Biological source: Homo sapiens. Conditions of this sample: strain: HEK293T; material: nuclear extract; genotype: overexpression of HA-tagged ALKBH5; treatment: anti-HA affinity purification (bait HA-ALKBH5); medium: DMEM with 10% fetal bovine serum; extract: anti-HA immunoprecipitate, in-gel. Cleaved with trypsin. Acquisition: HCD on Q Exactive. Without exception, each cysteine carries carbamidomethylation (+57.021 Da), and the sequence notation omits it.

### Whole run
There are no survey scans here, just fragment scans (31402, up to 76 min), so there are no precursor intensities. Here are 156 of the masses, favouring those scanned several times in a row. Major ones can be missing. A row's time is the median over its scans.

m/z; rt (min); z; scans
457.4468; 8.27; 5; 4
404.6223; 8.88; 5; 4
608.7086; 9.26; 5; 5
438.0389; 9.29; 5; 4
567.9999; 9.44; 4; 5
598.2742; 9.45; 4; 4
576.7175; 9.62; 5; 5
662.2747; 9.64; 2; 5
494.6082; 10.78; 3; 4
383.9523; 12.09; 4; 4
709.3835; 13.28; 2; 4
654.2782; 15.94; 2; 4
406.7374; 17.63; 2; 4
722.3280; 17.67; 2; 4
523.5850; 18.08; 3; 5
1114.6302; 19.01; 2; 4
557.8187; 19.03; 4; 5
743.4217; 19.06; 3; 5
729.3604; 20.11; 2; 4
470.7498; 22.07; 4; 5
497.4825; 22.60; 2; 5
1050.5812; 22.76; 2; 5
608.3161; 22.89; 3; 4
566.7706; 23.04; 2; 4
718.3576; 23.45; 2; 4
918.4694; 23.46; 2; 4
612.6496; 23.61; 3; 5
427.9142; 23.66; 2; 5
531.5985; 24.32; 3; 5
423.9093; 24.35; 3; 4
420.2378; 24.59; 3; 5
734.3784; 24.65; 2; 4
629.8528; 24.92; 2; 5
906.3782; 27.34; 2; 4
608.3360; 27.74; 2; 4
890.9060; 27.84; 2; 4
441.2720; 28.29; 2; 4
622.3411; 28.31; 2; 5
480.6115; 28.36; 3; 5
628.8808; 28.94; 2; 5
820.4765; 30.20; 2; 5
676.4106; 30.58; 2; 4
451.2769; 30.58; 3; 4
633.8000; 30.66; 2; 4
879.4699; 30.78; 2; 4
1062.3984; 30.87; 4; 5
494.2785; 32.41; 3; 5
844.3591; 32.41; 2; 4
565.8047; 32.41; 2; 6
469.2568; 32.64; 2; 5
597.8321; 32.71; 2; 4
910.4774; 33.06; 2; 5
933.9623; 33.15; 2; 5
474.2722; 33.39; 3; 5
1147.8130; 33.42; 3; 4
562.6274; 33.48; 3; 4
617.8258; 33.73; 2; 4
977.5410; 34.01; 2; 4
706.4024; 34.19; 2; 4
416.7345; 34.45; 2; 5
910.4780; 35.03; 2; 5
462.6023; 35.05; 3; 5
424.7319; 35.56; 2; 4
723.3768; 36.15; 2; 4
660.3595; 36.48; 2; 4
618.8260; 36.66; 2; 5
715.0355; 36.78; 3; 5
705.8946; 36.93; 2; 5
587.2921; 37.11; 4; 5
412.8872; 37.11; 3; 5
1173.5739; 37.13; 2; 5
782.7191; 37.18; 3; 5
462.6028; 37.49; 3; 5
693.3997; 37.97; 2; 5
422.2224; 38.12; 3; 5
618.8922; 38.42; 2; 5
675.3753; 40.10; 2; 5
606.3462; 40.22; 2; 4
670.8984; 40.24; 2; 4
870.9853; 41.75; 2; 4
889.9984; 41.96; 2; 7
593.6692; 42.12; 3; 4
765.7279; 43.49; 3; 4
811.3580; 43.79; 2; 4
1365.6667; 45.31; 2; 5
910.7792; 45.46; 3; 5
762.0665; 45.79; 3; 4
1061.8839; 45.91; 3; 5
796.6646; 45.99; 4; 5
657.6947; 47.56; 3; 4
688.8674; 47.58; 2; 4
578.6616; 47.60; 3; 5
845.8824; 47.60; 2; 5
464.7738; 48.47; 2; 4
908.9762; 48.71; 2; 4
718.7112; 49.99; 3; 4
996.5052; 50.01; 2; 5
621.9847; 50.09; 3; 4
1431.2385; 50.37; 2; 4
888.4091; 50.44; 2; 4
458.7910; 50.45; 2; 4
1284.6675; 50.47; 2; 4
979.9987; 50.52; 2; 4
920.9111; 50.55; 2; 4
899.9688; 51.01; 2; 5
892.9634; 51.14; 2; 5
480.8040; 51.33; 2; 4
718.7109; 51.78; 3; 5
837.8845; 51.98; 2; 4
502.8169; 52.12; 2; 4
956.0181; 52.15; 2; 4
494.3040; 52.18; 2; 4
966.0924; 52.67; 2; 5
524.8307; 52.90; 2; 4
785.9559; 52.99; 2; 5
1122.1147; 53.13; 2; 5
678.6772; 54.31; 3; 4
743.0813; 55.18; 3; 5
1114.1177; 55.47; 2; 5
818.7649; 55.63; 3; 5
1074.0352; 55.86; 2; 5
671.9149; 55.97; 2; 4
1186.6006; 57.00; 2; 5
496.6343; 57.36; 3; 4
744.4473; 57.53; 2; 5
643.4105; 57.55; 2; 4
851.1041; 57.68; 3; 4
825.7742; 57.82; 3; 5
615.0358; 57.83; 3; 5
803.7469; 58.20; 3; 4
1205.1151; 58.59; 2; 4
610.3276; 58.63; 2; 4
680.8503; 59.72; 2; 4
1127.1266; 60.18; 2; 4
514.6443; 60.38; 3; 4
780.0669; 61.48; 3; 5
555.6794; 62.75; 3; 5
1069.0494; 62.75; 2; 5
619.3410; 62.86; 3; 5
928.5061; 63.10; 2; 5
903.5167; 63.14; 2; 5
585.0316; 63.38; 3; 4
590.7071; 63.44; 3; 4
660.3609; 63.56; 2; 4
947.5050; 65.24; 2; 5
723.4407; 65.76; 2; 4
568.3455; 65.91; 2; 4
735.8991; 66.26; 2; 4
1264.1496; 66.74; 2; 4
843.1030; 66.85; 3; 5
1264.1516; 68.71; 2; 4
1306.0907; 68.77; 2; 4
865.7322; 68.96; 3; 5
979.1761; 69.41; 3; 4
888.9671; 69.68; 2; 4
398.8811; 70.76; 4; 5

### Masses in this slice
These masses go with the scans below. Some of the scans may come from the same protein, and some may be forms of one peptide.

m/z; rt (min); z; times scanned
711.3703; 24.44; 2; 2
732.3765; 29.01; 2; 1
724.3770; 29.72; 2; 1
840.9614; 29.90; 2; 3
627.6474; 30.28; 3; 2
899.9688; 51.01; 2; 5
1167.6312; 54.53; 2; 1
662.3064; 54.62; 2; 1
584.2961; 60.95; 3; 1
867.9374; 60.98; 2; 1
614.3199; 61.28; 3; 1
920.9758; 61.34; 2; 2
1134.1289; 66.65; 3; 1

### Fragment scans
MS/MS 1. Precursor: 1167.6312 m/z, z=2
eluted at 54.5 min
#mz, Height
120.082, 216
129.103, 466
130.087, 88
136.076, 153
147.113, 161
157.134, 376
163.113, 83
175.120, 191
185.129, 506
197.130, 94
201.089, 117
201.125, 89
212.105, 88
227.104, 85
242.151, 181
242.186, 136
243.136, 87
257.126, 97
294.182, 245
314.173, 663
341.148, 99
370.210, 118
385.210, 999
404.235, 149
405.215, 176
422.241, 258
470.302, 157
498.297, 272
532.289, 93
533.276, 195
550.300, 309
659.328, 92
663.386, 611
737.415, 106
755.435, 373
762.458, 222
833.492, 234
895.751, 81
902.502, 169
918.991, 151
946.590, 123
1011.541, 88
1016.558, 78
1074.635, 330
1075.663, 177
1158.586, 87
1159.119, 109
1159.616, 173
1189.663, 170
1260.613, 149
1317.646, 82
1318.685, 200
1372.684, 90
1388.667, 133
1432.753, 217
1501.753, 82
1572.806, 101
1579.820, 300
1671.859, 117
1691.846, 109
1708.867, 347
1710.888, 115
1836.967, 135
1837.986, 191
Peak annotations:
147.113	y1+ +K
294.182	y2+ +F
422.241	y3+ +Q
550.300	y4+ +Q
663.386	y5+ +L
762.458	y6+ +V
833.492	y7+ +A
946.590	y8+ +L
1074.635	y10+ +GA
1189.663	y11+ +D
1432.753	y13+ +NE
1579.820	y14+ +F
1708.867	y15+ +E
1836.967	y16+ +K
918.991	y16++
185.129	b2+ +AI
314.173	b3+ +E
385.210	b4+ +A
498.297	b5+ +L
755.435	b7+ +KE
902.502	b8+ +F
1016.558	b9+ +N
1260.613	b11+ +ED
1317.646	b12+ +G
659.328	b12++
1388.667	b13+ +A
1501.753	b14+ +L
1572.806	b15+ +A
1671.859	b16+ +V
129.103	y1-H2O+
130.087	y1-NH3+
405.215	y3-NH3+
532.289	y4-H2O+
533.276	y4-NH3+
1691.846	y15-NH3+
737.415	b7-H2O+
157.134	a2+
470.302	a5+
1159.119	prec-NH3++
201.089	internal EA
242.151	internal LQ
242.186	internal LK
243.136	internal IE
257.126	internal QQ
370.210	internal LQQ
120.082	imm. F
1159.616	prec-NH3++ isotope
1837.986	y16+ isotope
Top candidate: AIEALKEFNEDGALAVLQQFK
Conf.: 99%
From: Heterogeneous nuclear ribonucleoprotein Q (SYNCRIP, O60506)

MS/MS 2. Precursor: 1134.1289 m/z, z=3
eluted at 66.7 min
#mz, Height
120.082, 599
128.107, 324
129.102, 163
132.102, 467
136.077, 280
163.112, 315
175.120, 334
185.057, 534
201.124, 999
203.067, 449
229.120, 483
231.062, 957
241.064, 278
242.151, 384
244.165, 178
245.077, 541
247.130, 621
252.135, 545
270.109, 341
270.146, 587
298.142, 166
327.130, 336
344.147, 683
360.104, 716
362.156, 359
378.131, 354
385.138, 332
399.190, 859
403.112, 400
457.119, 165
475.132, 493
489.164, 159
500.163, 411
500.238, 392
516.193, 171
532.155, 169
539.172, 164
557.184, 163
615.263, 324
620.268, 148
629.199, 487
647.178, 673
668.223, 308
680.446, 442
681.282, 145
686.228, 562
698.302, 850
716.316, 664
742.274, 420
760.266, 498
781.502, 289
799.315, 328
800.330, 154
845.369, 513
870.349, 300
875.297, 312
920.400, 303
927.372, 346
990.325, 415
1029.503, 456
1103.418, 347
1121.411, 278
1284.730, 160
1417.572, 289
Peak annotations:
132.102	y1+ +I
247.130	y2+ +D
362.156	y3+ +D
1121.411	y10+
270.146	b2+ +(ac)-IN
399.190	b3+ +E
500.238	b4+ +T
615.263	b5+ +D
716.316	b6+ +T
920.400	b8+ +FG
229.120	y2-H2O+
344.147	y3-H2O+
1103.418	y10-H2O+
252.135	b2-H2O+
698.302	b6-H2O+
845.369	b7-H2O+
128.107	a1+
242.151	a2+
270.109	internal PGD
327.130	internal GPGD
360.104	internal DDE
378.131	internal FDD
385.138	internal PGDD
403.112	internal GDDD
475.132	internal DDDE
500.163	internal PGDDD
120.082	imm. F
Top candidate: (ac)-INETDTFGPGDDDEIQFDDIGDDDEDIDDI
Conf.: 40%
From: Eukaryotic translation initiation factor 1A, X-chromosomal (EIF1AX, P47813) (or a close relative), if the peptide is right

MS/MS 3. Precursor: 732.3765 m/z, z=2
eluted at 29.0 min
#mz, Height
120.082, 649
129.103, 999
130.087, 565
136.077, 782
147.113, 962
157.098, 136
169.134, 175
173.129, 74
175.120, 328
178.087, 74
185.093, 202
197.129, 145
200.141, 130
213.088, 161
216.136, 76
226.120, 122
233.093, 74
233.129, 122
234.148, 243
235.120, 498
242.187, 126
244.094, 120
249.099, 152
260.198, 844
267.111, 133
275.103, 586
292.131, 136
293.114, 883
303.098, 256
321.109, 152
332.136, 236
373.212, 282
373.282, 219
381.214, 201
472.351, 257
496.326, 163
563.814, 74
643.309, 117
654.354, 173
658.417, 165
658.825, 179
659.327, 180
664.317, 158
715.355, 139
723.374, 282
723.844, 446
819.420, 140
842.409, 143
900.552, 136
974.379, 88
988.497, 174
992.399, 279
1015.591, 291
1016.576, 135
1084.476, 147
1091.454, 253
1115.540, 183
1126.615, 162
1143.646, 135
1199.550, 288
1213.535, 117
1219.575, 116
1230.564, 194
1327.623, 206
Peak annotations:
147.113	y1+ +K
260.198	y2+ +L
373.282	y3+ +I
472.351	y4+ +V
658.417	y6+ +AD
900.552	y8+ +NK
1015.591	y9+ +D
1143.646	y10+ +Q
321.109	b2+ +(ac)-DY
992.399	b8+
659.327	b11++ +VIL
129.103	y1-H2O+
130.087	y1-NH3+
242.187	y2-H2O+
1126.615	y10-NH3+
563.814	y10-NH3++
303.098	b2-H2O+
293.114	a2+
723.374	prec-H2O++
200.141	internal KA
244.094	internal QD
292.131	internal YQ
136.077	imm. Y
Top candidate: (ac)-DYQDNKADVILK
Conf.: 65%
From: Eukaryotic translation initiation factor 1A, X-chromosomal (EIF1AX, P47813) (or a close relative), if the peptide is right

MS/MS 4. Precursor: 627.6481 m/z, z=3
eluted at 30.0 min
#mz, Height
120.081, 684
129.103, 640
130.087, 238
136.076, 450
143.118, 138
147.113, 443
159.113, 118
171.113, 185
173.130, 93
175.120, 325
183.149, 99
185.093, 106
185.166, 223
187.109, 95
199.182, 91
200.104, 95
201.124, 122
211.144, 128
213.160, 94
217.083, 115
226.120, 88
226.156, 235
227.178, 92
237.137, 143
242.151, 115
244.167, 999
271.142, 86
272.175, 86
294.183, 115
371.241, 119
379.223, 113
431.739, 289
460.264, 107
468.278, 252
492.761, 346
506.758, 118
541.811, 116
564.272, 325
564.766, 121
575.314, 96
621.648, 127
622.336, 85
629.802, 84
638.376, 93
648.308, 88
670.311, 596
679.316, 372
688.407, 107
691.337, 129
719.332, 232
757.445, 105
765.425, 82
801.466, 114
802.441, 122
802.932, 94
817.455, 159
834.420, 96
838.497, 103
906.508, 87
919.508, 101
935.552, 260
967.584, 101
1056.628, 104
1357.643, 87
Peak annotations:
147.113	y1+ +K
294.183	y2+ +F
834.420	y15++
271.142	b3+ +VNG
1357.643	b13+
129.103	y1-H2O+
130.087	y1-NH3+
621.648	prec-H2O+++
120.081	imm. F
Top candidate: VNGEVVQSSNTNQMVFK
Conf.: 90%
From: Oxaloacetate tautomerase FAHD2B, mitochondrial (FAHD2B, Q6P2I3)

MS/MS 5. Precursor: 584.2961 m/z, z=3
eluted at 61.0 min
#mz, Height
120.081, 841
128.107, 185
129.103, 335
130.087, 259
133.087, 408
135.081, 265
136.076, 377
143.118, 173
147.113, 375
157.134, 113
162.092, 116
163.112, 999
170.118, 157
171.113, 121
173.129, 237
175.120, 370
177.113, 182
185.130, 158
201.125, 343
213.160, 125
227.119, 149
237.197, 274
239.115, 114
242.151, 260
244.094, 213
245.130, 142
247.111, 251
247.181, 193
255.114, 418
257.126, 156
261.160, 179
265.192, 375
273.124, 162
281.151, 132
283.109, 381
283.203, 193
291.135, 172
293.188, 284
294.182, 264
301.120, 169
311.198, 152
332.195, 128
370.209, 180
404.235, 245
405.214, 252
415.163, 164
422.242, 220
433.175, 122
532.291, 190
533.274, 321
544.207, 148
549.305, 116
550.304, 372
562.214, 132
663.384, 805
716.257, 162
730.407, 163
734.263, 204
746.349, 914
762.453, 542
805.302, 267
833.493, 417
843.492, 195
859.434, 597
Relative to scan 1, this peptide measures about 583.38 Da lighter. Shared peaks include that scan's y1+, y2+, y3+, y4+, y5+, y6+ and y7+. Shifted by that mass: that scan's b9+ to 433.175 (b3+ here), b12+ to 734.263 (b6+ here), b13+ to 805.302 (b7+ here).
Peak annotations:
147.113	y1+ +K
294.182	y2+ +F
422.242	y3+ +Q
550.304	y4+ +Q
663.384	y5+ +L
332.195	y5++
762.453	y6+ +V
833.493	y7+ +A
433.175	b3+ +(ac)-EFN
562.214	b4+ +E
734.263	b6+ +DG
805.302	b7+ +A
129.103	y1-H2O+
130.087	y1-NH3+
405.214	y3-NH3+
532.291	y4-H2O+
533.274	y4-NH3+
301.120	b2-H2O+
415.163	b3-H2O+
544.207	b4-H2O+
716.257	b6-H2O+
291.135	a2+
242.151	internal GAL
244.094	internal DGA
370.209	internal LQQ
120.081	imm. F
Top candidate: (ac)-EFNEDGALAVLQQFK
Conf.: 80%
From: Heterogeneous nuclear ribonucleoprotein Q (SYNCRIP, O60506), if the peptide is right

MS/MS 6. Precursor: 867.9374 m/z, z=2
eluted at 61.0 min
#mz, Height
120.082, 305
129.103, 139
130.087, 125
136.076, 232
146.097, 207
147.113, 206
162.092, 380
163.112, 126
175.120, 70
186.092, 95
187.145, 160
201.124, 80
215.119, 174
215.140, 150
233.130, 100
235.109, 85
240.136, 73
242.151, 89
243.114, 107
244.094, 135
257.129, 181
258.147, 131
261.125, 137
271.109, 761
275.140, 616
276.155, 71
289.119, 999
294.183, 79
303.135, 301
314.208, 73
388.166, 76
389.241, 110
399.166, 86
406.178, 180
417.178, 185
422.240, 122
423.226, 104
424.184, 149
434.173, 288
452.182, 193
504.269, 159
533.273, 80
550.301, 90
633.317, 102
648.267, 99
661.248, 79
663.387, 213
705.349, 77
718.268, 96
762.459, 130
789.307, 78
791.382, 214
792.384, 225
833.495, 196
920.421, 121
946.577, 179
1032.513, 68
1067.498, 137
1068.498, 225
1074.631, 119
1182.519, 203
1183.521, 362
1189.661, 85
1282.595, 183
Compared with scan 1, the neutral mass is about 599.39 Da lighter. Shared peaks include scan 1's y3+, y4+, y5+, y6+, y7+, y8+, y10+ and y11+. Shifted by that mass: scan 1's b9+ to 417.178 (b3+ here), b12+ to 718.268 (b6+ here).
Peak annotations:
147.113	y1+ +K
294.183	y2+ +F
422.240	y3+ +Q
550.301	y4+ +Q
663.387	y5+ +L
762.459	y6+ +V
833.495	y7+ +A
946.577	y8+ +L
1074.631	y10+ +GA
1189.661	y11+ +D
303.135	b2+ +(+26)-EF
417.178	b3+ +N
661.248	b5+ +ED
718.268	b6+ +G
789.307	b7+ +A
129.103	y1-H2O+
130.087	y1-NH3+
533.273	y4-NH3+
399.166	b3-H2O+
275.140	a2+
242.151	internal GAL
244.094	internal DGA
120.082	imm. F
Top candidate: (+26)-EFNEDGALAVLQQFK
Conf.: 90%
From: Heterogeneous nuclear ribonucleoprotein Q (SYNCRIP, O60506)

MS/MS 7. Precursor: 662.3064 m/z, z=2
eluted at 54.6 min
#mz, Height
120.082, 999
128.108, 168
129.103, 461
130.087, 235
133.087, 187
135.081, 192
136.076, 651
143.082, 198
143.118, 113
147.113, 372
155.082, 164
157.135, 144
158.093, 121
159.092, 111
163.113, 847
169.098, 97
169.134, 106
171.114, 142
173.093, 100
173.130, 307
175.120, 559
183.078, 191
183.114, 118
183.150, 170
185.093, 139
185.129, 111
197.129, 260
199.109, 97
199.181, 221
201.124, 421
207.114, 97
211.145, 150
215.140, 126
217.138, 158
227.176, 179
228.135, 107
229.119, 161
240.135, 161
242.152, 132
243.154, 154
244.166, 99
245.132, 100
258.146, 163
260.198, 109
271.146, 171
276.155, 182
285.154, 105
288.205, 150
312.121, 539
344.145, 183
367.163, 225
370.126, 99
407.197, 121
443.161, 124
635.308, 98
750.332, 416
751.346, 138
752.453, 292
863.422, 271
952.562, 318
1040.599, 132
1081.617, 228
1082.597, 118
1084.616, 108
Peak annotations: nothing assigned
Top candidate: not identified

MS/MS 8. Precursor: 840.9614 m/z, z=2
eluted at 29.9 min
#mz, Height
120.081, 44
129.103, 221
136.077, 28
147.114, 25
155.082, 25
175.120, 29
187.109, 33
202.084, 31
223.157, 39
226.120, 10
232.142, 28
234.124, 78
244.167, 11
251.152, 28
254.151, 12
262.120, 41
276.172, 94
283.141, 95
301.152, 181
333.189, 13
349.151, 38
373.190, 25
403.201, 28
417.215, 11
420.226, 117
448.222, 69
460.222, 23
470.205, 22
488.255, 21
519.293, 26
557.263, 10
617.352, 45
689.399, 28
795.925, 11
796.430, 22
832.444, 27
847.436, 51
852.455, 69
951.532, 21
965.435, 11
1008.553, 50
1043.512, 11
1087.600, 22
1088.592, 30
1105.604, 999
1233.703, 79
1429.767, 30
Peak annotations:
175.120	y1+ +R
232.142	y2+ +G
333.189	y3+ +T
519.293	y5+ +SV
689.399	y7+ +AV
852.455	y8+ +Y
951.532	y9+ +V
1008.553	y10+ +G
1105.604	y11+ +P
1233.703	y12+ +K
617.352	y12++
187.109	b2+ +VS
301.152	b3+ +N
448.222	b4+ +F
1087.600	y11-H2O+
283.141	b3-H2O+
488.255	b9-NH3++
420.226	a4+
832.444	prec-NH3++
155.082	internal PG
202.084	internal SN
234.124	internal NF-CO
254.151	internal PGV
262.120	internal NF
276.172	internal FK
349.151	internal SNF
417.215	internal PGVY
120.081	imm. F
136.077	imm. Y
Top candidate: VSNFKPGVYAVSVTGR
Conf.: 99%
From: Transcription elongation factor SPT4 (SUPT4H1, P63272)

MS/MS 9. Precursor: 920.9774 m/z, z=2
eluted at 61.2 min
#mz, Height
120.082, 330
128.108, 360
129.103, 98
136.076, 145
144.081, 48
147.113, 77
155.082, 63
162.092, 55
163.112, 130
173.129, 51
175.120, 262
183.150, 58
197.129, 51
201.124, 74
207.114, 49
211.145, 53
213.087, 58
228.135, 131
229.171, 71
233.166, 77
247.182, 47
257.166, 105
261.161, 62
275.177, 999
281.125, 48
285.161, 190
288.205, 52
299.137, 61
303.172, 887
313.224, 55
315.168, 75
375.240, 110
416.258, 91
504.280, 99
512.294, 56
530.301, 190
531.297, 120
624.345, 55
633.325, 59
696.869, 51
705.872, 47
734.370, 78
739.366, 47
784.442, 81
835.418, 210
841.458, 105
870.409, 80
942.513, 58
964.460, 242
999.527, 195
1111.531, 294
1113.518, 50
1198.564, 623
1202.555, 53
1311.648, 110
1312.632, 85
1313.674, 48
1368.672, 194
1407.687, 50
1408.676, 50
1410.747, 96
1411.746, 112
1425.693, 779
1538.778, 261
Peak annotations:
175.120	y1+ +R
288.205	y2+ +L
375.240	y3+ +S
504.280	y4+ +E
633.325	y5+ +E
734.370	y6+ +T
835.418	y7+ +T
964.460	y8+ +E
1111.531	y9+ +F
1198.564	y10+ +S
1311.648	y11+ +L
1368.672	y12+ +G
1425.693	y13+ +G
1538.778	y14+ +I
303.172	b2+ +(ac)-LF
416.258	b3+ +I
530.301	b5+ +GG
1407.687	y13-H2O+
1408.676	y13-NH3+
285.161	b2-H2O+
512.294	b5-H2O+
128.108	a1+
275.177	a2+
173.129	internal LS-CO
201.124	internal LS
228.135	internal IGG
233.166	internal FI-CO
261.161	internal FI
315.168	internal GGLS
120.082	imm. F
Top candidate: (ac)-LFIGGLSFETTEESLR
Conf.: 80%
From: Heterogeneous nuclear ribonucleoproteins A2/B1 (HNRNPA2B1, P22626), if the peptide is right

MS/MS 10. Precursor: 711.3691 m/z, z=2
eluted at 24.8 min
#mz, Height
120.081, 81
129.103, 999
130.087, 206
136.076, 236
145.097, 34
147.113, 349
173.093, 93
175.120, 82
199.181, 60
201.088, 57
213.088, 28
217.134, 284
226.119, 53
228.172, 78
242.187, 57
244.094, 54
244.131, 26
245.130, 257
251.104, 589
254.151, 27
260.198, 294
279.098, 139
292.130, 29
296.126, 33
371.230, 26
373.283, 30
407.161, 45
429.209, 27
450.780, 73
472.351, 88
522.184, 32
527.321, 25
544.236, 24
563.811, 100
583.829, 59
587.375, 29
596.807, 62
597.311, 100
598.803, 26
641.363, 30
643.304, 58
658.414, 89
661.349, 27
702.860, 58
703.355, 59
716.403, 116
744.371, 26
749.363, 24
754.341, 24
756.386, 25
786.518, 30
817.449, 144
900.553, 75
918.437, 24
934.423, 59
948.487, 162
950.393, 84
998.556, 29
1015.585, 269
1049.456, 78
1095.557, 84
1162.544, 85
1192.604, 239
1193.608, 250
Peak annotations:
147.113	y1+ +K
260.198	y2+ +L
373.283	y3+ +I
472.351	y4+ +V
587.375	y5+ +D
658.414	y6+ +A
786.518	y7+ +K
900.553	y8+ +N
450.780	y8++
1015.585	y9+ +D
279.098	b2+ +DY
407.161	b3+ +Q
522.184	b4+ +D
950.393	b8+
1049.456	b9+ +V
1162.544	b10+ +I
129.103	y1-H2O+
130.087	y1-NH3+
242.187	y2-H2O+
998.556	y9-NH3+
563.811	y10-NH3++
251.104	a2+
702.860	prec-NH3++
244.094	internal QD
292.130	internal YQ
429.209	internal DNKA
136.076	imm. Y
703.355	prec-NH3++ isotope
Top candidate: DYQDNKADVILK
Conf.: 99%
From: Eukaryotic translation initiation factor 1A, X-chromosomal (EIF1AX, P47813) (or a close relative)
Apparently also in the isolation window: VKPFMTGAAEQIK, charge 2, m/z 710.39; its peaks: b2+ 228.172, y8+ 817.449, y9+ 948.487, y10+ 1095.557, y11+ 1192.604

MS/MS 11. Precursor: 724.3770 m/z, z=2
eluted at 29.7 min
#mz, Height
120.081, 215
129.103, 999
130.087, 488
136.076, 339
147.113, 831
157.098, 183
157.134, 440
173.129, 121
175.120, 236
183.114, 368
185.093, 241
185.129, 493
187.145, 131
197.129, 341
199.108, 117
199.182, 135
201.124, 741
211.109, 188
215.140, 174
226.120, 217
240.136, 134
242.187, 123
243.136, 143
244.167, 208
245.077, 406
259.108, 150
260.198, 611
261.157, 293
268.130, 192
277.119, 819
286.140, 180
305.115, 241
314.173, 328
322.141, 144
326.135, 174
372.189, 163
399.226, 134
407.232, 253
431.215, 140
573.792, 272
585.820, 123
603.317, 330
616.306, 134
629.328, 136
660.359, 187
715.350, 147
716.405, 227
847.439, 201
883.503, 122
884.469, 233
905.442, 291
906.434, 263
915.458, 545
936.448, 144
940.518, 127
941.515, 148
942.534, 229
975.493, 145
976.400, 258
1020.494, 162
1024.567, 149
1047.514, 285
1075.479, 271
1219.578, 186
Peak annotations:
147.113	y1+ +K
260.198	y2+ +L
305.115	b2+ +(+26)-DY
976.400	b8+
1075.479	b9+ +V
129.103	y1-H2O+
130.087	y1-NH3+
242.187	y2-H2O+
277.119	a2+
286.140	internal ADV
399.226	internal ADVI
136.076	imm. Y
Top candidate: (+26)-DYQDNKADVILK
Conf.: 35%
From: Eukaryotic translation initiation factor 1A, X-chromosomal (EIF1AX, P47813) (or a close relative), if the peptide is right

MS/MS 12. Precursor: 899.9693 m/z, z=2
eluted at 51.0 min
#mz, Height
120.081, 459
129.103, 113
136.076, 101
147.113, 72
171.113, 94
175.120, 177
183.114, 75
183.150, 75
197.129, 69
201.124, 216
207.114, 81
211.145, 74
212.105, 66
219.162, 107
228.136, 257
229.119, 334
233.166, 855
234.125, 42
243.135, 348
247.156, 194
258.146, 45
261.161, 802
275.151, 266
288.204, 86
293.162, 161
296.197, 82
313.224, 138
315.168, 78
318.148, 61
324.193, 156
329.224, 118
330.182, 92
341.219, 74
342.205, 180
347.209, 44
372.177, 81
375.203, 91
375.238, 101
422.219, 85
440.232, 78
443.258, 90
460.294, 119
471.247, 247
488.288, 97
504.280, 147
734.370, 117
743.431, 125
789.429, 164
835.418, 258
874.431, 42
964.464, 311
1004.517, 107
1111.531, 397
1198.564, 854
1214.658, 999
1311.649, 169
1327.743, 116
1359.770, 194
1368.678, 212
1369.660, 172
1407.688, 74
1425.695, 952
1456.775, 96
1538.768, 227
Peak annotations:
175.120	y1+ +R
288.204	y2+ +L
375.238	y3+ +S
504.280	y4+ +E
734.370	y6+ +TE
835.418	y7+ +T
964.464	y8+ +E
1111.531	y9+ +F
1198.564	y10+ +S
1311.649	y11+ +L
1368.678	y12+ +G
1425.695	y13+ +G
1538.768	y14+ +I
261.161	b2+ +LF
488.288	b5+ +IGG
1407.688	y13-H2O+
233.166	a2+
460.294	a5+
171.113	internal IG
183.114	internal LS-H2O
201.124	internal LS
228.136	internal IGG
258.146	internal GLS
315.168	internal GGLS
341.219	internal IGGL
375.203	internal FIGG
120.081	imm. F
Top candidate: LFIGGLSFETTEESLR
Conf.: 99%
From: Heterogeneous nuclear ribonucleoproteins A2/B1 (HNRNPA2B1, P22626)

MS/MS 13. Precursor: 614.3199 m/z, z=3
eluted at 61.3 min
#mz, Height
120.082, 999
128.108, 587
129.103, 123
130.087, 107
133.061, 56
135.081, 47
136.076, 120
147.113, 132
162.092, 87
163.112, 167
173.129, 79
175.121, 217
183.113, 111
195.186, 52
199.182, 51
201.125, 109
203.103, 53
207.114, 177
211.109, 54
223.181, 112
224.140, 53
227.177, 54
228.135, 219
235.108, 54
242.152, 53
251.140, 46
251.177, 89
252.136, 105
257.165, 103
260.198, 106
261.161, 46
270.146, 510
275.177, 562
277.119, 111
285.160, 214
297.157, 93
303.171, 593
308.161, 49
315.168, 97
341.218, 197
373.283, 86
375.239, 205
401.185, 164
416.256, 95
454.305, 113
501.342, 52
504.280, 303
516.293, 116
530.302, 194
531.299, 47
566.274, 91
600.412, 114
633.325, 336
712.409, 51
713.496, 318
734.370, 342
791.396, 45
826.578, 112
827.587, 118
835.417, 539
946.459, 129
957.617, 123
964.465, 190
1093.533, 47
Against scan 12, this peptide measures about 42.01 Da heavier. Shared peaks include scan 12's y1+, y3+, y4+, y6+, y7+ and y8+. Shifted by that mass: that scan's b2+ to 303.171, b5+ to 530.302.
Peak annotations:
175.121	y1+ +R
375.239	y3+ +SL
504.280	y4+ +E
633.325	y5+ +E
734.370	y6+ +T
835.417	y7+ +T
964.465	y8+ +E
303.171	b2+ +(ac)-LF
416.256	b3+ +I
530.302	b5+ +GG
308.161	y5-H2O++
946.459	y8-H2O+
1093.533	y9-H2O+
285.160	b2-H2O+
712.409	b7-H2O+
128.108	a1+
275.177	a2+
173.129	internal LS-CO
183.113	internal LS-H2O
201.125	internal LS
203.103	internal TT
207.114	internal SF-CO
228.135	internal IGG
235.108	internal SF
261.161	internal FI
277.119	internal FE
315.168	internal GGLS
341.218	internal IGGL
120.082	imm. F
Top candidate: (ac)-LFIGGLSFETTEESLR
Conf.: 85%
From: Heterogeneous nuclear ribonucleoproteins A2/B1 (HNRNPA2B1, P22626)

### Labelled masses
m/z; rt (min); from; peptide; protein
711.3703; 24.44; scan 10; DYQDNKADVILK; EIF1AX (or a close relative)
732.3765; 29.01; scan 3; (ac)-DYQDNKADVILK (uncertain); EIF1AX (or a close relative), if the peptide is right
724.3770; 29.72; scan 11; (+26)-DYQDNKADVILK (only a guess); EIF1AX (or a close relative), if the peptide is right
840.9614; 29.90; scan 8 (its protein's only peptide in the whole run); VSNFKPGVYAVSVTGR; SUPT4H1 (rests on one peptide)
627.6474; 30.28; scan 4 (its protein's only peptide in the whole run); VNGEVVQSSNTNQMVFK; FAHD2B (rests on one peptide)
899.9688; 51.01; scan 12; LFIGGLSFETTEESLR; HNRNPA2B1
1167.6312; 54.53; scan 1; AIEALKEFNEDGALAVLQQFK; SYNCRIP
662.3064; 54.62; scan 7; unknown; -
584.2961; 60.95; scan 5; (ac)-EFNEDGALAVLQQFK (uncertain); SYNCRIP, if the peptide is right
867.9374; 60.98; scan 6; (+26)-EFNEDGALAVLQQFK; SYNCRIP
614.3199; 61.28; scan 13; (ac)-LFIGGLSFETTEESLR; HNRNPA2B1
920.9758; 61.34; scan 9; (ac)-LFIGGLSFETTEESLR (uncertain); HNRNPA2B1, if the peptide is right
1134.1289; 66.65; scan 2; (ac)-INETDTFGPGDDDEIQFDDIGDDDEDIDDI (only a guess); EIF1AX (or a close relative), if the peptide is right

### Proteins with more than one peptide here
- Scans 1 and 6: 2 peptides of Heterogeneous nuclear ribonucleoprotein Q (SYNCRIP, O60506). These scans cover residues 61-81 of its 623 residues. Scan 5 may belong here too.